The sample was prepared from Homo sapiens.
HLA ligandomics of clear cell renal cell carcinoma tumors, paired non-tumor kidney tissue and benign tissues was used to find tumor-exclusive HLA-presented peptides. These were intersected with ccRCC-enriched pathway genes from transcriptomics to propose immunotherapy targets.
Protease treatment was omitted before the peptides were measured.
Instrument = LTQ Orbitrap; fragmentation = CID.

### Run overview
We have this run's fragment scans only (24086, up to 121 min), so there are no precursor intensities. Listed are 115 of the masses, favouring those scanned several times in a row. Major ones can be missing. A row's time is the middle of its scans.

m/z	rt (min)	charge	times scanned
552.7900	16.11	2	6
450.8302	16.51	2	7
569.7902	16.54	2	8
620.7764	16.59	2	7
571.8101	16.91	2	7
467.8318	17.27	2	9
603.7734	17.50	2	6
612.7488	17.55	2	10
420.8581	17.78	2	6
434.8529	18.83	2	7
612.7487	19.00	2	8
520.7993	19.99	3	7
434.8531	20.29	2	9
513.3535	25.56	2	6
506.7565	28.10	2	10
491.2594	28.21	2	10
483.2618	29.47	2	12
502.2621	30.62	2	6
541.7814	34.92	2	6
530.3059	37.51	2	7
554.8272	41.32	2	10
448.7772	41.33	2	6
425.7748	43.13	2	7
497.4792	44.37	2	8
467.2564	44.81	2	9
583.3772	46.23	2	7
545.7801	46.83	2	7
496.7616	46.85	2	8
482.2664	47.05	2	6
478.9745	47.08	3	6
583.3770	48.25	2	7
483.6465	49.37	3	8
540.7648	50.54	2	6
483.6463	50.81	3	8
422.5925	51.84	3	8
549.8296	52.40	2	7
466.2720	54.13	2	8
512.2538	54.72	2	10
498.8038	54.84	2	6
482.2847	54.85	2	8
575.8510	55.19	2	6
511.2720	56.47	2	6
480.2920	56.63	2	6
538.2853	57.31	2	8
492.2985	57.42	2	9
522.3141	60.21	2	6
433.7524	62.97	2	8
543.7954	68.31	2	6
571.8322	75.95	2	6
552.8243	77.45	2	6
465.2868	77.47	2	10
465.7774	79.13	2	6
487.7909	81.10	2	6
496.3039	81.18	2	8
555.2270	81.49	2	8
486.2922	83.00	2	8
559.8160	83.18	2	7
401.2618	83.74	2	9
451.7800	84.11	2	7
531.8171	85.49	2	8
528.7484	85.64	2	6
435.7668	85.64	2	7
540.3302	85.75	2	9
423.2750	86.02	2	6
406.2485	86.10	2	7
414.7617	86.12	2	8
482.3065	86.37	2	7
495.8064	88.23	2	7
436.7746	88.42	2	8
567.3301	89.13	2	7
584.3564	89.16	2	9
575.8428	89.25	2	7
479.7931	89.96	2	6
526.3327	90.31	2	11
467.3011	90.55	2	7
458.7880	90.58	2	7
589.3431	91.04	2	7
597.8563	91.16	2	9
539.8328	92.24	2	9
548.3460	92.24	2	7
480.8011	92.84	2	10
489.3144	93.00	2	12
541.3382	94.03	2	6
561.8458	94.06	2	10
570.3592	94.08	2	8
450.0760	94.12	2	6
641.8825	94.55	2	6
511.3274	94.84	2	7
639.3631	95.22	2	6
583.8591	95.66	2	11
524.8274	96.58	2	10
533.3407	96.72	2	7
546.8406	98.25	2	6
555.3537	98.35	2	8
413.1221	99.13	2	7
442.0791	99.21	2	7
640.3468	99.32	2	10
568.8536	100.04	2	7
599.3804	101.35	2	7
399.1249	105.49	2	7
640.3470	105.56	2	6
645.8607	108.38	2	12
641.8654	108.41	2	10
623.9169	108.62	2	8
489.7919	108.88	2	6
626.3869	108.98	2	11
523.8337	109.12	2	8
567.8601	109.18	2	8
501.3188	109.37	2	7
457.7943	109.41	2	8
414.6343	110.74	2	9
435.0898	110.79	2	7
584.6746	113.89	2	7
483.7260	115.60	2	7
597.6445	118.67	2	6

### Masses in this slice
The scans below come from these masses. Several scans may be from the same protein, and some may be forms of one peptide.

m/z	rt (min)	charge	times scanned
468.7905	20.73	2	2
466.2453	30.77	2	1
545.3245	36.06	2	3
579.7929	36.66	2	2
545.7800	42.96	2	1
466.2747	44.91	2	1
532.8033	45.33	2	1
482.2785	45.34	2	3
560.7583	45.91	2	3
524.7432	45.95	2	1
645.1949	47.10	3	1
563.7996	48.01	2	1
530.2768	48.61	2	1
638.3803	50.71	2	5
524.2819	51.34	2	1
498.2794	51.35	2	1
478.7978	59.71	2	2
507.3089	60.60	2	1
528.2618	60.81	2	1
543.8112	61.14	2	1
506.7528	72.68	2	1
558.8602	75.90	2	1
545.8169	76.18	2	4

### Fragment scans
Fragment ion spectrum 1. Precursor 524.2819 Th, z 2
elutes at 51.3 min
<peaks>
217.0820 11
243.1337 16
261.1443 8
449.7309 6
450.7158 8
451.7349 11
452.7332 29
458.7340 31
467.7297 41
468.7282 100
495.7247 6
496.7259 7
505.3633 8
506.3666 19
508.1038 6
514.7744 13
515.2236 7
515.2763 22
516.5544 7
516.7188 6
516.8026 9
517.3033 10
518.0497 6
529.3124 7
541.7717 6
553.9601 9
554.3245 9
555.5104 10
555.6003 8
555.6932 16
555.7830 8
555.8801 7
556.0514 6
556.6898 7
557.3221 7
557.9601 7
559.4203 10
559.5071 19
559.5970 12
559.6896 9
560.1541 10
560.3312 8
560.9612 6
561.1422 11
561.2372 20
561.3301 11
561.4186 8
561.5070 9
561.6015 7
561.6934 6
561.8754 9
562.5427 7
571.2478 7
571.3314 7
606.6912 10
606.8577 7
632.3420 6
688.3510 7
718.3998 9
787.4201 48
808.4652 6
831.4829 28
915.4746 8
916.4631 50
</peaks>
Peak labels:
  916.46 b8
  787.42 b7
  458.73 b8²⁺
  831.48 y7
  515.28 precursor-H2O²⁺
  243.13 y2-H2O
  217.08 b2
  718.40 y6
  261.14 y2
  688.35 b6
  449.73 b8-H2O²⁺
Interpretation: SELKETVEL (0.99)
Source protein: Golgin subfamily A member 2 (GOLGA2, Q08379)

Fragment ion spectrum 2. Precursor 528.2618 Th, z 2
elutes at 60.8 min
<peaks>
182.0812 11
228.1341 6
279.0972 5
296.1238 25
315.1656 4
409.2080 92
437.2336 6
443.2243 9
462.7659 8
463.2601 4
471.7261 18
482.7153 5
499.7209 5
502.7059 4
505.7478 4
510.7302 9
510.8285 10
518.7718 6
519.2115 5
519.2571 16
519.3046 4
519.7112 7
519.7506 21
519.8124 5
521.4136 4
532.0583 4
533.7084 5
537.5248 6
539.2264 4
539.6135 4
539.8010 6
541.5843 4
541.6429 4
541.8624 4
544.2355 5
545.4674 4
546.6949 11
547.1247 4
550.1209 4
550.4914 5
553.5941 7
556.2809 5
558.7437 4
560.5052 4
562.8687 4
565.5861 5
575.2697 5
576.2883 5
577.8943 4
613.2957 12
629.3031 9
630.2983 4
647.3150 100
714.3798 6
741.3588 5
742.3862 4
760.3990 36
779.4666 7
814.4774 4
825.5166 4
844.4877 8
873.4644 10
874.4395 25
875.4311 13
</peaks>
Peak labels:
  647.32 b6
  409.21 y3
  760.40 b7
  874.44 b8
  296.12 y2
  519.75 precursor-NH3²⁺
  519.26 precursor-H2O²⁺
  613.30 y5
  182.08 y1
  443.22 b4
  629.30 b6-H2O
  228.13 b2
  556.28 y4
  279.10 y2-NH3
  741.36 y6
  742.39 b7-H2O
  315.17 b3
Interpretation: VQSQGFINY (0.99)
Source protein: Protein transport protein Sec31A (SEC31A, O94979)

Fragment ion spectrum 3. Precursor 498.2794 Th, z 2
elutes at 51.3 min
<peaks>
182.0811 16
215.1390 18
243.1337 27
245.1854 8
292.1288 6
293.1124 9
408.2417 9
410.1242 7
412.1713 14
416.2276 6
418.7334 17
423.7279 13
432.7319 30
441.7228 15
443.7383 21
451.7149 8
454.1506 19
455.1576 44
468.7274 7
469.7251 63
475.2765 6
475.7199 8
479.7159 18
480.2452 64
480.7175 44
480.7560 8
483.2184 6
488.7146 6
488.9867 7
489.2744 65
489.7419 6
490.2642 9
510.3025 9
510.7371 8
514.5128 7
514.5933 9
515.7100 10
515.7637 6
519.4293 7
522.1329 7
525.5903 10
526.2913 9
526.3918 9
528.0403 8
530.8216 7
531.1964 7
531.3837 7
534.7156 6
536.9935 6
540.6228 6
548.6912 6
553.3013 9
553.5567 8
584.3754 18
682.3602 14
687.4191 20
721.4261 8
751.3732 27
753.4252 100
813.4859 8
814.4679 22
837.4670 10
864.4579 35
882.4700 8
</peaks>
Peak labels:
  753.43 y8
  489.27 precursor-H2O²⁺
  864.46 b9
  432.73 b9²⁺
  751.37 b8
  243.13 b2
  215.14 a2
  423.73 b9-H2O²⁺
  510.30 y5
  245.19 y2
  882.47 y9
Interpretation: IESGVHGALL (0.98)
Source protein: Liprin-alpha-1 (PPFIA1, Q13136)

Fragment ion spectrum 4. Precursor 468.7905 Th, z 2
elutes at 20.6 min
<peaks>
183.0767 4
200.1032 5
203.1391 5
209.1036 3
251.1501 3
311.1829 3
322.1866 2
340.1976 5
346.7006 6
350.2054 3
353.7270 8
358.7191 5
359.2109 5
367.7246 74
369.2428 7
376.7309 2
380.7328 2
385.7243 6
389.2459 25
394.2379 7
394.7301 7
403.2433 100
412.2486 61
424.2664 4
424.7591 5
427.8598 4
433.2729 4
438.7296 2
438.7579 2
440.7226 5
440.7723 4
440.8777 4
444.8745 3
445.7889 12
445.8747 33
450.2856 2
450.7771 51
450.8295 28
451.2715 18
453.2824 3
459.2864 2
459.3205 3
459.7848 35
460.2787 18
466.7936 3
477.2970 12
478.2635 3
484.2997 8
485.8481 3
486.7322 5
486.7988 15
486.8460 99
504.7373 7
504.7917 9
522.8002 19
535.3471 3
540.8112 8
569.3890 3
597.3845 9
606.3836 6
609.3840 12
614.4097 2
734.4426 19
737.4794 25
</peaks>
Peak labels:
  403.24 b7²⁺
  367.72 b6²⁺
  459.78 precursor-H2O²⁺
  737.48 y6
  734.44 b6
  460.28 precursor-NH3²⁺
  609.38 y5
  597.38 b5
  484.30 b4
  394.73 b7-NH3²⁺
  369.24 y6²⁺
  394.24 b7-H2O²⁺
  340.20 y3
  358.72 b6-H2O²⁺
  424.76 y7-NH3²⁺
  203.14 y2
  200.10 b2
  359.21 b6-NH3²⁺
  433.27 y7²⁺
  183.08 b2-NH3
  209.10 internal-HA
  569.39 a5
  453.28 y4
  535.35 internal-KRIH
  251.15 internal-IH
  322.19 y3-H2O
Interpretation: AQKRIHAL (0.99)
Source protein: Regulator of G-protein signaling 5 (RGS5, O15539)

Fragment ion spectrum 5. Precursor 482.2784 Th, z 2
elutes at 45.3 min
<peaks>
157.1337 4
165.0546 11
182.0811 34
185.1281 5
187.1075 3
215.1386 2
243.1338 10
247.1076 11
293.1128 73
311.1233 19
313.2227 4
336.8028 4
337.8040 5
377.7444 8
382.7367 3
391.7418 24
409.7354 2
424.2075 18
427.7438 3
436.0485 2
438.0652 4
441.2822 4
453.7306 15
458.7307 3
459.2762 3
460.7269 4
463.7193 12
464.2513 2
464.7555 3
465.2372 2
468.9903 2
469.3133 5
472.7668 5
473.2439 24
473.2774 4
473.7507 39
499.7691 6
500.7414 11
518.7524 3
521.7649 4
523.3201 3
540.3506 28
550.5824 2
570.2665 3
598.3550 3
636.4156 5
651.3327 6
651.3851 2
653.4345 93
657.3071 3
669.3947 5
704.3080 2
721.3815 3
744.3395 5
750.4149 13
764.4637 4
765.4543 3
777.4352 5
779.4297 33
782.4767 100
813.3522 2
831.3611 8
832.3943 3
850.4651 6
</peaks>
Peak labels:
  782.48 b7
  653.43 b6
  293.11 y2-H2O
  182.08 y1
  779.43 y6
  540.35 b5
  391.74 b7²⁺
  311.12 y2
  424.21 y3
  243.13 internal-IE
  850.47 y7
  651.33 y5
  469.31 internal-KQVI
  185.13 b2
  473.28 precursor-H2O²⁺
  313.22 b3
  157.13 a2
  764.46 b7-H2O
  441.28 b4
  382.74 b7-H2O²⁺
  765.45 b7-NH3
  523.32 b5-NH3
  215.14 internal-IE-CO
Interpretation: LAKQVIEY (0.99)
Source protein: 26S proteasome non-ATPase regulatory subunit 8 (PSMD8, P48556)

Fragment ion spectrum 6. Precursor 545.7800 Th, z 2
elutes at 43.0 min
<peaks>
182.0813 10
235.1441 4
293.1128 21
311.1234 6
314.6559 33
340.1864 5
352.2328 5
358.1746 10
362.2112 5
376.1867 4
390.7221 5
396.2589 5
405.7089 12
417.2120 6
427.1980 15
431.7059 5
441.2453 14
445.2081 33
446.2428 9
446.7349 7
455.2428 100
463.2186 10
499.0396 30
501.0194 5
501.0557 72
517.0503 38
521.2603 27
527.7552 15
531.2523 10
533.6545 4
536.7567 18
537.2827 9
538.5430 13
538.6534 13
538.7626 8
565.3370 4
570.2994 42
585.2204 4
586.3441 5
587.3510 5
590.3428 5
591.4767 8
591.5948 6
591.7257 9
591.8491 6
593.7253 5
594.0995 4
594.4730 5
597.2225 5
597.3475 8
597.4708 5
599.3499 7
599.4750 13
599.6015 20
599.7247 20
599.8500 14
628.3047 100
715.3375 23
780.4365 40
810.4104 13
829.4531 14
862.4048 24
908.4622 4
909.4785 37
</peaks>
Peak labels:
  455.24 b8²⁺
  570.30 b5
  780.44 b7
  909.48 b8
  521.26 y4
  293.11 y2-H2O
  182.08 y1
  446.24 b8-H2O²⁺
  311.12 y2
  390.72 b7²⁺
  340.19 internal-PLE
Interpretation: VQRDAPLEY (0.90)
Source protein: Angiopoietin-2 (ANGPT2, O15123)
Probably co-isolated: EVFSPPGSDR/2 at m/z 545.76, with b3 376.19, b4 463.22, y5 531.25, y6 628.30, y7 715.34, y8 862.40

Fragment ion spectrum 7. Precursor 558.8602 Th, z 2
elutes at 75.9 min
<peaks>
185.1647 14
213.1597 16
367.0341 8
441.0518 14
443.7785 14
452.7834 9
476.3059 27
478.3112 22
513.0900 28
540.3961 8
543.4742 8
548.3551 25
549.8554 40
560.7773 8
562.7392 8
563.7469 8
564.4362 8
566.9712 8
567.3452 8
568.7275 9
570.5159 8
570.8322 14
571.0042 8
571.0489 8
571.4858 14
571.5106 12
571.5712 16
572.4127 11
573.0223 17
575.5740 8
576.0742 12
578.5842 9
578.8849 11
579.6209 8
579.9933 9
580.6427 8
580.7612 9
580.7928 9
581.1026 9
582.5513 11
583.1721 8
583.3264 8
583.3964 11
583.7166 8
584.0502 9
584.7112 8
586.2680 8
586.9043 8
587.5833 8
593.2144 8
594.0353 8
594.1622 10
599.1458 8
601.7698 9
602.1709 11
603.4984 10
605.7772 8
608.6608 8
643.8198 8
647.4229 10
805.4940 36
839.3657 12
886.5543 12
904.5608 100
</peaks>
Peak labels:
  904.56 y8
  549.86 precursor-H2O²⁺
  805.49 y7
  548.36 y4
  213.16 b2
  443.78 y8-H2O²⁺
  185.16 a2
  886.55 y8-H2O
  647.42 y5
  452.78 y8²⁺
Interpretation: IVVGTVFIIR (0.90)
Source protein: HLA class II histocompatibility antigen, DQ alpha 1 chain (HLA-DQA1, P01909)

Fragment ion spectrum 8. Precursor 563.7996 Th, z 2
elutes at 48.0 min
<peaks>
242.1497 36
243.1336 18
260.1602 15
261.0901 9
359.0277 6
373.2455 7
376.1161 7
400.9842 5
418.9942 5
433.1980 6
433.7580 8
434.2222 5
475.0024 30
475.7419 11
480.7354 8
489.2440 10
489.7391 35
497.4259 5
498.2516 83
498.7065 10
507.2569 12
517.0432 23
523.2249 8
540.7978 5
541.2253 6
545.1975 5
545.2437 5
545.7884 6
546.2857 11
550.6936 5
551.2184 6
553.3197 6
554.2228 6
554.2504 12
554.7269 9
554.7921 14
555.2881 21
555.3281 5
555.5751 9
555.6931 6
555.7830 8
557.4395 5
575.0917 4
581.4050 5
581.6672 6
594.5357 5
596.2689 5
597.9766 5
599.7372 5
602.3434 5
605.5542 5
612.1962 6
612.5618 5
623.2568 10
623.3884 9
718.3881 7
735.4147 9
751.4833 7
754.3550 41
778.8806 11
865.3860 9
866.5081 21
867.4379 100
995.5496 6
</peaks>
Peak labels:
  867.44 b7
  498.25 b8²⁺
  754.36 b6
  242.15 y2-H2O
  489.74 b8-NH3²⁺
  555.29 precursor-NH3²⁺
  866.51 y7
  243.13 y2-NH3
  260.16 y2
  554.79 precursor-H2O²⁺
  623.26 b5-H2O
  489.24 b8-H2O²⁺
  623.39 y5
  261.09 b2
  433.76 y7²⁺
  751.48 y6
  376.12 b3
  373.25 y3
  995.55 y8
  434.22 b7²⁺
Interpretation: MEDKHIIQL (0.99)
Source protein: Angiopoietin-2 (ANGPT2, O15123)

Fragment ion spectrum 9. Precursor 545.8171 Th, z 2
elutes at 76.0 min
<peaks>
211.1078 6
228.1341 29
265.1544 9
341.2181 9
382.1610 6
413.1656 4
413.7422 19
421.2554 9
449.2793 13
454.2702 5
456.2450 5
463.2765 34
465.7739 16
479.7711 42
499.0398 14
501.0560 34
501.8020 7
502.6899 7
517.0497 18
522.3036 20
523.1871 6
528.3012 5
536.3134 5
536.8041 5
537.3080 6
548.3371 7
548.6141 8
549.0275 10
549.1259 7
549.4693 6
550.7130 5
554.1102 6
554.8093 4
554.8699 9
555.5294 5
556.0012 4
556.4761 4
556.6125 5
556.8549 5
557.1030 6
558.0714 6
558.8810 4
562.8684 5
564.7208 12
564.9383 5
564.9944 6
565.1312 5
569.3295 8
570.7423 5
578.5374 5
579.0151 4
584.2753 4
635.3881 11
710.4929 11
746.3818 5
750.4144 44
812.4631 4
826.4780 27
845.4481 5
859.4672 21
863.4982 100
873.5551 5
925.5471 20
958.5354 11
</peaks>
Peak labels:
  863.50 y7
  750.41 y6
  463.28 b8²⁺
  228.13 b2
  826.48 b7
  925.55 b8
  522.30 y4
  413.74 b7²⁺
  635.39 y5
  421.26 y3
  341.22 b3
  265.15 y2
  569.33 b5
  211.11 b2-NH3
  537.31 precursor-NH3²⁺
  456.25 b4
  454.27 b8-H2O²⁺
Interpretation: VQIDITRVF (0.99)
Source protein: Nck-associated protein 1 (NCKAP1, Q9Y2A7)

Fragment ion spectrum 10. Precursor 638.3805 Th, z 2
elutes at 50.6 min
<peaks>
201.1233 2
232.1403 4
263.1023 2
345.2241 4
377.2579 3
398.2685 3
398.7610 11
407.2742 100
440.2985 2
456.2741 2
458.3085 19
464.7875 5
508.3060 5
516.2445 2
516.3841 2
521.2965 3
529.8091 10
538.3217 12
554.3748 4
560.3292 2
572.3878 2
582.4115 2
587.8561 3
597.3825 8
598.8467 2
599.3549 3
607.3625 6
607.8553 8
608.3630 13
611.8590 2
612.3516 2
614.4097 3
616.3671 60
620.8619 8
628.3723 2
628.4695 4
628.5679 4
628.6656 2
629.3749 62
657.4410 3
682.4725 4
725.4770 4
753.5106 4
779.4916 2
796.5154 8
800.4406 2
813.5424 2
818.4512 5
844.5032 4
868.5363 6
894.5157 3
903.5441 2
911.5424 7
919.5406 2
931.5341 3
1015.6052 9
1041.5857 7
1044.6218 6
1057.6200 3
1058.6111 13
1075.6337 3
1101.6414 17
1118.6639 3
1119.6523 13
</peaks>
Peak labels:
  407.27 y7²⁺
  629.37 precursor-H2O²⁺
  458.31 y4
  1101.64 b10
  1058.61 y9-NH3
  538.32 y9²⁺
  398.76 y7-NH3²⁺
  529.81 y9-NH3²⁺
  796.52 y7-NH3
  597.38 y5-NH3
  911.54 y8-NH3
  1044.62 b9
  818.45 b7
  464.79 y8²⁺
  725.48 y6-NH3
  345.22 y3
  232.14 y2
  587.86 y10²⁺
  931.53 b8
  614.41 y5
  1075.63 y9
  1057.62 y9-H2O
  813.54 y7
  800.44 b7-H2O
  201.12 b2
  456.27 y8-NH3²⁺
  263.10 internal-FD
  440.30 y4-H2O
  903.54 a8
  516.24 b5-H2O
Interpretation: TVFDAKRLIGR (0.99)
Source protein: Heat shock cognate 71 kDa protein (HSPA8, P11142) (or a close relative)

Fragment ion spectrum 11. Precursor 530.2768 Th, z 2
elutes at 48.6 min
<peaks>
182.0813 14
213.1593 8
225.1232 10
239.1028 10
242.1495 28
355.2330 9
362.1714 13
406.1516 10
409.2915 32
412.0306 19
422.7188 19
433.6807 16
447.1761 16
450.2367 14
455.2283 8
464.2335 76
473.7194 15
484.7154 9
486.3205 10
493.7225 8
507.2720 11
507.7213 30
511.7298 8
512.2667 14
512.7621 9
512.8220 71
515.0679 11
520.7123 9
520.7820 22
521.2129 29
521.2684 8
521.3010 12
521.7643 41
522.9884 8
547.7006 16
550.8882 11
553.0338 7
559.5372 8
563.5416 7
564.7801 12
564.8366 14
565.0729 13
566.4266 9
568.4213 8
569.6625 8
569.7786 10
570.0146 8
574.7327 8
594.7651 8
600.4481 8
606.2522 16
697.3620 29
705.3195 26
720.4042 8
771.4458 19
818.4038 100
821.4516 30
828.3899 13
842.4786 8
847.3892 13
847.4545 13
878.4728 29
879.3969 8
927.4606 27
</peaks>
Peak labels:
  818.40 y7
  521.76 precursor-NH3²⁺
  821.45 b7
  878.47 b8
  242.15 b2
  705.32 y6
  606.25 y5
  182.08 y1
  225.12 b2-NH3
  239.10 y2
  355.23 b3
  521.27 precursor-H2O²⁺
  720.40 b6
Interpretation: LQIVHETGY (0.99)
Source protein: Krueppel-like factor 6 (KLF6, Q99612)

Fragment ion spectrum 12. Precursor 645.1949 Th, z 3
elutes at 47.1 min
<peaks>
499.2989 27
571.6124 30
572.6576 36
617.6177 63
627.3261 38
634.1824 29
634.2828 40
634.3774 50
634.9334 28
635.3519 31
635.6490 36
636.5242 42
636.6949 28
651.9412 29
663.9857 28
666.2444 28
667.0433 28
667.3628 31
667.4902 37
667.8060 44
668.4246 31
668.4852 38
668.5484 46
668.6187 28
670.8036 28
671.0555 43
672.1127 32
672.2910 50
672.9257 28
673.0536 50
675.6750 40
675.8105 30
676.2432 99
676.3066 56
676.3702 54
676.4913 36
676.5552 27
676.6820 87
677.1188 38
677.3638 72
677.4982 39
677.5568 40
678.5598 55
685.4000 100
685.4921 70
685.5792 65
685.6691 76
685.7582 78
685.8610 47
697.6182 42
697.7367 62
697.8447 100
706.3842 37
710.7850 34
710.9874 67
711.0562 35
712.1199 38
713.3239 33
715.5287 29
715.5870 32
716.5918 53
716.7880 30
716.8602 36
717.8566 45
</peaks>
Peak labels: none made
Interpretation: unknown

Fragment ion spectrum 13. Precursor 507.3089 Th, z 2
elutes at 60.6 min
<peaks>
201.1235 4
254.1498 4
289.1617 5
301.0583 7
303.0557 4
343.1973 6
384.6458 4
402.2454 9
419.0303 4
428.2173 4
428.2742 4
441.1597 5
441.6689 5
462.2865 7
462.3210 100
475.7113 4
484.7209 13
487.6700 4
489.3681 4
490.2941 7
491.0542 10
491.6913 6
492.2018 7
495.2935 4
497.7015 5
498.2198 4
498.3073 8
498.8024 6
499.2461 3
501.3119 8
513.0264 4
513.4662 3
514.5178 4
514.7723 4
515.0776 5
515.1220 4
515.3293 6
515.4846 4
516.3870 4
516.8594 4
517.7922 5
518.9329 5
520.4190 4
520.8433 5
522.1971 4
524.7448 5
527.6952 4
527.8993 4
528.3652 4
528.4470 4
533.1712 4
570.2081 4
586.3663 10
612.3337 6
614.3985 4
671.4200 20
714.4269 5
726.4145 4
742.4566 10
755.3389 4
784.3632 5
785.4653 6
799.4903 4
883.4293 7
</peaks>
Peak labels:
  671.42 y6
  742.46 y7
  498.31 precursor-H2O²⁺
  501.31 y4
  343.20 b4
  254.15 b3-H2O
  428.27 y8²⁺
  614.40 y5
  495.29 b6-H2O
  726.41 b8
Interpretation: GTIAGLNVLR (0.99)
Source protein: Heat shock cognate 71 kDa protein (HSPA8, P11142)
Probably co-isolated: DLAQALINR/2 at m/z 507.29, with y2 289.16, y3 402.25, b4 428.22, y4 515.33, y5 586.37, b6 612.33, y6 714.43, y7 785.47

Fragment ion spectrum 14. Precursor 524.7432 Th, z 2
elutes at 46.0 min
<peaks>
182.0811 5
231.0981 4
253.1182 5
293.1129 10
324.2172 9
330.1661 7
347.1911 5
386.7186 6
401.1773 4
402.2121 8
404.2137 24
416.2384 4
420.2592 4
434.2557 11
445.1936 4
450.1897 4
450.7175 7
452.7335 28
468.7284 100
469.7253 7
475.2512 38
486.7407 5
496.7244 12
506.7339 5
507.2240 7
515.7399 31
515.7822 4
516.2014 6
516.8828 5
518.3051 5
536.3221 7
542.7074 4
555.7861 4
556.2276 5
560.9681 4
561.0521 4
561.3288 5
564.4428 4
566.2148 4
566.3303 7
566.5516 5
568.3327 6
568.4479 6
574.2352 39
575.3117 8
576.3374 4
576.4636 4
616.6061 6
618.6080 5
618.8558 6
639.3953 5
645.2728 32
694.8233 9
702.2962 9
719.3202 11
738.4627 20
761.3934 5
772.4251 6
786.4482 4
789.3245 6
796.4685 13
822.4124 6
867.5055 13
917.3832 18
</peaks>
Peak labels:
  574.24 b5
  475.25 y5
  645.27 b6
  515.74 precursor-H2O²⁺
  404.21 y4
  917.38 b9
  719.32 y7
  702.30 b7
  330.17 b3
  789.32 b8
  347.19 y3
  556.23 b5-H2O
  445.19 b4
  231.10 b2
Interpretation: TEVDEAGSQL (0.99)
Source protein: Antigen peptide transporter 1 (TAP1, Q03518)

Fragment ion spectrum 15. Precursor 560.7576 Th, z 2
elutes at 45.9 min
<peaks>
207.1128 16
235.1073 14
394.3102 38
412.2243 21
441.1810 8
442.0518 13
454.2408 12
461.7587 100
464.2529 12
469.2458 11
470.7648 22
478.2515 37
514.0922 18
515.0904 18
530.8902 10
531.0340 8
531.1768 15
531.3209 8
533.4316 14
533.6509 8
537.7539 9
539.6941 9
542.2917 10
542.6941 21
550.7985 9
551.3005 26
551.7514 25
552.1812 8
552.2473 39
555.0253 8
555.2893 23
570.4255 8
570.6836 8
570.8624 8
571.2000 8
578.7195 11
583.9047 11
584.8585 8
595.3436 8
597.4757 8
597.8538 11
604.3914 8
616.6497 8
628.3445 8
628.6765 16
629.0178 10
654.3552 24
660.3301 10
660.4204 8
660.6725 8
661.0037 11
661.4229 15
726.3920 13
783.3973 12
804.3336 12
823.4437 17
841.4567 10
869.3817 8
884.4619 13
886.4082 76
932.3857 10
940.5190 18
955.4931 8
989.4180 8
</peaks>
Peak labels:
  886.41 y8
  552.25 precursor-NH3²⁺
  551.75 precursor-H2O²⁺
  654.36 y6
  555.29 y5
  207.11 a2
  235.11 b2
  454.24 y4
  804.33 b7
  783.40 y7
  932.39 b8
  869.38 y8-NH3
  989.42 b9
Interpretation: YACEVTHQGL (0.99)
Source protein: Immunoglobulin kappa constant (IGKC, P01834) (or a close relative)

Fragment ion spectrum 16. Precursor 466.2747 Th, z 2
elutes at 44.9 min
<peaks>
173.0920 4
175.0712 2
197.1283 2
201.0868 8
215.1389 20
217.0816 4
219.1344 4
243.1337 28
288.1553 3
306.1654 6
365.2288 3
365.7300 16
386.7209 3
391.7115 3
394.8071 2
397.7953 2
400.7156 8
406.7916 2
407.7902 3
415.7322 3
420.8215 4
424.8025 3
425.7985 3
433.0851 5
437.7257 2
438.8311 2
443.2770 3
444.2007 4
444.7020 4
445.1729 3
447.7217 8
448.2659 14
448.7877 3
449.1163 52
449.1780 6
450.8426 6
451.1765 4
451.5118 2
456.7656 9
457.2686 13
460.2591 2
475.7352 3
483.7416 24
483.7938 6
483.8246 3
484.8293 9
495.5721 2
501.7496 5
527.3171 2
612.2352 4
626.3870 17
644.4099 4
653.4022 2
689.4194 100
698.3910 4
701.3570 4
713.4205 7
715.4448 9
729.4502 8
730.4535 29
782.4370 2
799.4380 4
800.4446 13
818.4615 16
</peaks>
Peak labels:
  689.42 y7
  243.13 b2
  215.14 a2
  626.39 b6
  818.46 y8
  800.44 b8
  457.27 precursor-H2O²⁺
  713.42 b7
  306.17 y3
  219.13 y2
  288.16 y3-H2O
  175.07 internal-SS
  782.44 b8-H2O
  527.32 b5
Interpretation: IEGKVVSSL (0.99)
Source protein: Nestin (NES, P48681)

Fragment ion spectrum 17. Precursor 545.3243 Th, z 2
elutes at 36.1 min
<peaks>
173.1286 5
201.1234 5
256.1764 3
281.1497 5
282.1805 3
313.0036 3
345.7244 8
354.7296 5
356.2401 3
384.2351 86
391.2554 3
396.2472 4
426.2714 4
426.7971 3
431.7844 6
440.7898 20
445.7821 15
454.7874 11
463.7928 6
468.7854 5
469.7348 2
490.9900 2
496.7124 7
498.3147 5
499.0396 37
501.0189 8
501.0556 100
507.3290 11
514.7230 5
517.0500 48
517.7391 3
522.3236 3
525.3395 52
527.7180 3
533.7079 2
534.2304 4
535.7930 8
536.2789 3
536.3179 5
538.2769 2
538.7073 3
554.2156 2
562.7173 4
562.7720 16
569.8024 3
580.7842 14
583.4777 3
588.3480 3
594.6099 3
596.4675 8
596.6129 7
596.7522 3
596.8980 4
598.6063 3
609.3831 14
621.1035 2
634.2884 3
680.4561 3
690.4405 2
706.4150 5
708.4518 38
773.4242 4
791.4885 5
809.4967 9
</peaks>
Peak labels:
  384.24 b3
  525.34 internal-PKVTV
  708.45 b6
  445.78 b8-H2O²⁺
  609.38 b5
  454.79 b8²⁺
  809.50 b7
  345.72 b6-H2O²⁺
  354.73 b6²⁺
  536.32 precursor-H2O²⁺
  706.42 y6
  281.15 y2
  791.49 b7-H2O
  426.27 internal-PKVT
  396.25 b7-H2O²⁺
  356.24 a3
  680.46 a6
  256.18 b2
  690.44 b6-H2O
Interpretation: RVQPKVTVY (0.99)
Source protein: HLA class II histocompatibility antigen, DRB1 beta chain (HLA-DRB1, P01911) (or a close relative)

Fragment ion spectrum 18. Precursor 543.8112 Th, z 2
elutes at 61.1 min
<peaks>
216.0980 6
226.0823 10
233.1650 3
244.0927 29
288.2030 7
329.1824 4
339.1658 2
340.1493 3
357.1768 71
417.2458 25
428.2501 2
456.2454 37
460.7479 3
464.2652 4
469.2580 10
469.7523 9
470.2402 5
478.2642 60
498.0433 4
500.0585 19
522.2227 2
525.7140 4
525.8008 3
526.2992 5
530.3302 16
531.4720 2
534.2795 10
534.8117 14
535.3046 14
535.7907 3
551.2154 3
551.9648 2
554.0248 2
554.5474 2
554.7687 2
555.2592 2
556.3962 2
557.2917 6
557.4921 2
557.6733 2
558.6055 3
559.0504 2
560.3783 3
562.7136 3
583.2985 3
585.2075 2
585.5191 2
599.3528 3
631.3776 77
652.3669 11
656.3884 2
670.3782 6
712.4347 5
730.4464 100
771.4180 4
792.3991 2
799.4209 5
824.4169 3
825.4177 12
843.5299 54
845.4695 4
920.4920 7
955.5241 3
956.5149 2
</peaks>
Peak labels:
  730.45 y6
  631.38 y5
  357.18 b3
  478.26 b8²⁺
  843.53 y7
  456.25 b4
  244.09 b2
  417.25 y3
  530.33 y4
  534.81 precursor-H2O²⁺
  652.37 b6-H2O
  469.26 b8-H2O²⁺
  226.08 b2-H2O
  469.75 b8-NH3²⁺
  288.20 y2
  670.38 b6
  557.29 b5
  216.10 a2
  712.43 y6-H2O
  799.42 b7
  329.18 a3
  955.52 b8
  340.15 b3-NH3
  339.17 b3-H2O
  428.25 a4
Interpretation: NEIVTLERL (0.50); or NEIVTIERL (0.50)
Source protein: RNA-binding protein FXR2 (FXR2, P51116) (or a close relative)

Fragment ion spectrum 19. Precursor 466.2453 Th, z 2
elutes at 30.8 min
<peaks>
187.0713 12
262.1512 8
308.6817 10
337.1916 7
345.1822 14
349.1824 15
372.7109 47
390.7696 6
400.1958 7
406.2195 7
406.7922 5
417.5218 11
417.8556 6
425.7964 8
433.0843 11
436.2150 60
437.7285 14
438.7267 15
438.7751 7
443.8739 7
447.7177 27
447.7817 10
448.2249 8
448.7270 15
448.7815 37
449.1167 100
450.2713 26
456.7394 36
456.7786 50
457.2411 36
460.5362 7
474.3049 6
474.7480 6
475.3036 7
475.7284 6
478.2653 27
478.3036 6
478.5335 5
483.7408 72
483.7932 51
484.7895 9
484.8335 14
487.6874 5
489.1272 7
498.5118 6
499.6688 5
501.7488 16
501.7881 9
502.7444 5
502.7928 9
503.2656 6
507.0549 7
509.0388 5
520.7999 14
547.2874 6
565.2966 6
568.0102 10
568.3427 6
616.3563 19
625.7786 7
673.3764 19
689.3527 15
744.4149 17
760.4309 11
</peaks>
Peak labels:
  436.22 y4
  457.24 precursor-H2O²⁺
  478.27 b5-H2O
  689.35 y7
  349.18 y3
  345.18 y7²⁺
  262.15 y2
  565.30 b6-H2O
Interpretation: EIGPVSSSR (0.80)
Source protein: Elongator complex protein 4 (ELP4, Q96EB1), if the peptide is right

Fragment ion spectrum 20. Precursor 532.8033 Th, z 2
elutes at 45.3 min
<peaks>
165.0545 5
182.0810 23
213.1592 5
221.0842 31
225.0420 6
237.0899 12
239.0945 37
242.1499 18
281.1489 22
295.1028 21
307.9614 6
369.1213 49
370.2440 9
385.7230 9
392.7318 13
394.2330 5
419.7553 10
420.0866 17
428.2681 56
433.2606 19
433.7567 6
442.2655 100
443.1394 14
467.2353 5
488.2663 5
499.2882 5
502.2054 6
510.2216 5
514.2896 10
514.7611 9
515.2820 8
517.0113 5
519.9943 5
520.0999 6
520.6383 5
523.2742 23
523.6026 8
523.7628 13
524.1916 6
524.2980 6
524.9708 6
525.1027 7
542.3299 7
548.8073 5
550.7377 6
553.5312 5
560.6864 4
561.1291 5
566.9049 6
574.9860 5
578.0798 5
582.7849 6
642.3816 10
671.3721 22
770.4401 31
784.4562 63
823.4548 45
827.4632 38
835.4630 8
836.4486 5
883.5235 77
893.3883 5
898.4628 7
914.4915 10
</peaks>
Peak labels:
  442.27 b8²⁺
  883.52 b8
  784.46 b7
  823.45 y7
  182.08 y1
  523.27 y4
  671.37 b6
  281.15 y2
  433.26 b8-H2O²⁺
  242.15 b2
  392.73 b7²⁺
  370.24 b3
  542.33 b5
  433.76 b8-NH3²⁺
  394.23 y3
  213.16 internal-IV
Interpretation: IQKTAEIVY (0.99)
Source protein: Dual E2 ubiquitin-conjugating enzyme/E3 ubiquitin-protein ligase BIRC6 (BIRC6, Q9NR09)

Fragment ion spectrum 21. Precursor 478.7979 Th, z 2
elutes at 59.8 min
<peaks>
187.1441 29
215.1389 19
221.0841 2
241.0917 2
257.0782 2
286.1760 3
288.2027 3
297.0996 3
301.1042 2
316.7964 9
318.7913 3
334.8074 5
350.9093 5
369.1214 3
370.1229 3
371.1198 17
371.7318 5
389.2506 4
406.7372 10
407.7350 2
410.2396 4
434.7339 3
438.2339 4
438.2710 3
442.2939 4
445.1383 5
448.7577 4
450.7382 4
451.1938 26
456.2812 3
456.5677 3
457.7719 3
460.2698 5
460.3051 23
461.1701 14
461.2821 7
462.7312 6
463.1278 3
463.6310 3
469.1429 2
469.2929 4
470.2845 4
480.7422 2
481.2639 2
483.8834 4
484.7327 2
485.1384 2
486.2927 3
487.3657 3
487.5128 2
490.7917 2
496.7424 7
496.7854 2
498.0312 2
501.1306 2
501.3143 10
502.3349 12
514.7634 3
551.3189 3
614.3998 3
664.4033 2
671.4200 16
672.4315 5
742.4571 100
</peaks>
Against scan 13, this peptide measures about 57.02 Da lighter. Recurring here: scan 13's y4, y5, y6 and y7. Shifted by that mass: scan 13's b4 to 286.18 (b3 here).
Peak labels:
  742.46 y7
  187.14 a2
  215.14 b2
  671.42 y6
  501.31 y4
  371.73 y7²⁺
  470.28 precursor-NH3²⁺
  438.27 b5-H2O
  286.18 b3
  456.28 b5
  614.40 y5
  288.20 y2
Interpretation: TIAGLNVLR (0.99)
Source protein: Heat shock cognate 71 kDa protein (HSPA8, P11142)

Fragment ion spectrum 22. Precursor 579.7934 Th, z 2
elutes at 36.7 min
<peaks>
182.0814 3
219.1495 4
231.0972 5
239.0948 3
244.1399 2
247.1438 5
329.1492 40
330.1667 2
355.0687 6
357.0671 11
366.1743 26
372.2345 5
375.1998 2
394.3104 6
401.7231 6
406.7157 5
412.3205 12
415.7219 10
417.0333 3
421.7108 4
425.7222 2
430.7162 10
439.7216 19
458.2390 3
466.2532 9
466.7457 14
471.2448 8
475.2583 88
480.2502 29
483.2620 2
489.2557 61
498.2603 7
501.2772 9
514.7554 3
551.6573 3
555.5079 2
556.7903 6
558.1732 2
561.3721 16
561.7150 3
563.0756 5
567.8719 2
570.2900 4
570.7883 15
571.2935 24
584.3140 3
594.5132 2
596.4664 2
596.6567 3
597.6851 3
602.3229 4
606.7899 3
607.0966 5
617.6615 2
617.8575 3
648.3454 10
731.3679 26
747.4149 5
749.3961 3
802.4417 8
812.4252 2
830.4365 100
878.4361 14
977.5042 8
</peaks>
Peak labels:
  830.44 b7
  489.26 b8²⁺
  329.15 y2
  480.25 b8-H2O²⁺
  731.37 b6
  570.79 precursor-H2O²⁺
  415.72 b7²⁺
  501.28 b4
  977.50 b8
  802.44 a7
  372.23 b3
  247.14 internal-VF
  406.72 b7-H2O²⁺
  231.10 internal-ET
  602.32 b5
  219.15 internal-VF-CO
  584.31 b5-H2O
  182.08 y1
  330.17 internal-TEV
  812.43 b7-H2O
  244.14 b2
  483.26 b4-H2O
Interpretation: RSKETEVFY (0.99)
Source protein: Endothelial PAS domain-containing protein 1 (EPAS1, Q99814)

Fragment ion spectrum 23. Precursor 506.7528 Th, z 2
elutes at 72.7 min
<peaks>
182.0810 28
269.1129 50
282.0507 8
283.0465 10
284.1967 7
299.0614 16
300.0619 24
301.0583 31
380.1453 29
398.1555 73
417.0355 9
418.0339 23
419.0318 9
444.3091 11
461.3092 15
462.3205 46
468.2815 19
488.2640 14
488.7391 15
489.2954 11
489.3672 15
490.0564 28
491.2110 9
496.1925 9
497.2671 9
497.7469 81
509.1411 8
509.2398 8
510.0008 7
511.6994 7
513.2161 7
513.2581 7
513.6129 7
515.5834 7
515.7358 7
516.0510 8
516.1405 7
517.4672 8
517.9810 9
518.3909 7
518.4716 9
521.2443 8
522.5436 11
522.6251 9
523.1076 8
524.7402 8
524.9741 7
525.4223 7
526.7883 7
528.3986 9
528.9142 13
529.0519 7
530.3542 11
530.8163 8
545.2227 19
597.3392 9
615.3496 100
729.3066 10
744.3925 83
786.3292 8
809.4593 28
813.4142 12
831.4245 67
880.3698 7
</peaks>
Peak labels:
  615.35 b6
  744.39 b7
  497.75 precursor-H2O²⁺
  398.16 y3
  831.42 b8
  269.11 y2
  380.15 y3-H2O
  182.08 y1
  468.28 b5
  545.22 y4
  813.41 b8-H2O
  729.31 y6
  597.34 b6-H2O
  786.33 y7
  284.20 b3
Interpretation: LLGPSFESY (0.99)
Source protein: Endothelial PAS domain-containing protein 1 (EPAS1, Q99814)

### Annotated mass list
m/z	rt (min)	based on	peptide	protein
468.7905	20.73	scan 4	AQKRIHAL	RGS5
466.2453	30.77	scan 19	EIGPVSSSR (uncertain)	ELP4, if the peptide is right
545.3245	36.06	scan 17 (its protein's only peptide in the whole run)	RVQPKVTVY	HLA-DRB1 (or a close relative) (rests on one peptide)
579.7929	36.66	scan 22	RSKETEVFY	EPAS1
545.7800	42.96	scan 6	VQRDAPLEY	ANGPT2
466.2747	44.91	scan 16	IEGKVVSSL	NES
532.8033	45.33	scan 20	IQKTAEIVY	BIRC6
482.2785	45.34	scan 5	LAKQVIEY	PSMD8
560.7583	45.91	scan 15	YACEVTHQGL	IGKC (or a close relative)
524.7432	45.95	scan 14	TEVDEAGSQL	TAP1
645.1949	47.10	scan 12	unknown	-
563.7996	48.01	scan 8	MEDKHIIQL	ANGPT2
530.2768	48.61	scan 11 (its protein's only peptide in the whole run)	LQIVHETGY	KLF6 (rests on one peptide)
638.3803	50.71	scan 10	TVFDAKRLIGR	HSPA8 (or a close relative)
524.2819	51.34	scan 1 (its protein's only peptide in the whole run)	SELKETVEL	GOLGA2 (rests on one peptide)
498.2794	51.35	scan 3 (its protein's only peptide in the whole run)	IESGVHGALL	PPFIA1 (rests on one peptide)
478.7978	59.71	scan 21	TIAGLNVLR	HSPA8
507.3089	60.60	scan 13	GTIAGLNVLR	HSPA8
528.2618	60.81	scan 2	VQSQGFINY	SEC31A
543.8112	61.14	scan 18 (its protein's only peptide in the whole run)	NEIVTLERL (I or L uncertain)	FXR2 (or a close relative) (rests on one peptide)
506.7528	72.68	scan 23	LLGPSFESY	EPAS1
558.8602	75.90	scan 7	IVVGTVFIIR	HLA-DQA1
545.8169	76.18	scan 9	VQIDITRVF	NCKAP1

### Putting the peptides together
- Scans 6 and 8: 2 peptides of Angiopoietin-2 (ANGPT2, O15123). These scans cover residues 65-73 and 198-206 of its 496 residues.
- Scans 10, 13 and 21: 3 peptides of Heat shock cognate 71 kDa protein (HSPA8, P11142). These scans cover residues 66-76 and 162-171 of its 646 residues. 1 of the peptides could also come from a close relative.
- Scans 22 and 23: 2 peptides of Endothelial PAS domain-containing protein 1 (EPAS1, Q99814). These scans cover residues 27-35 and 826-834 of its 870 residues.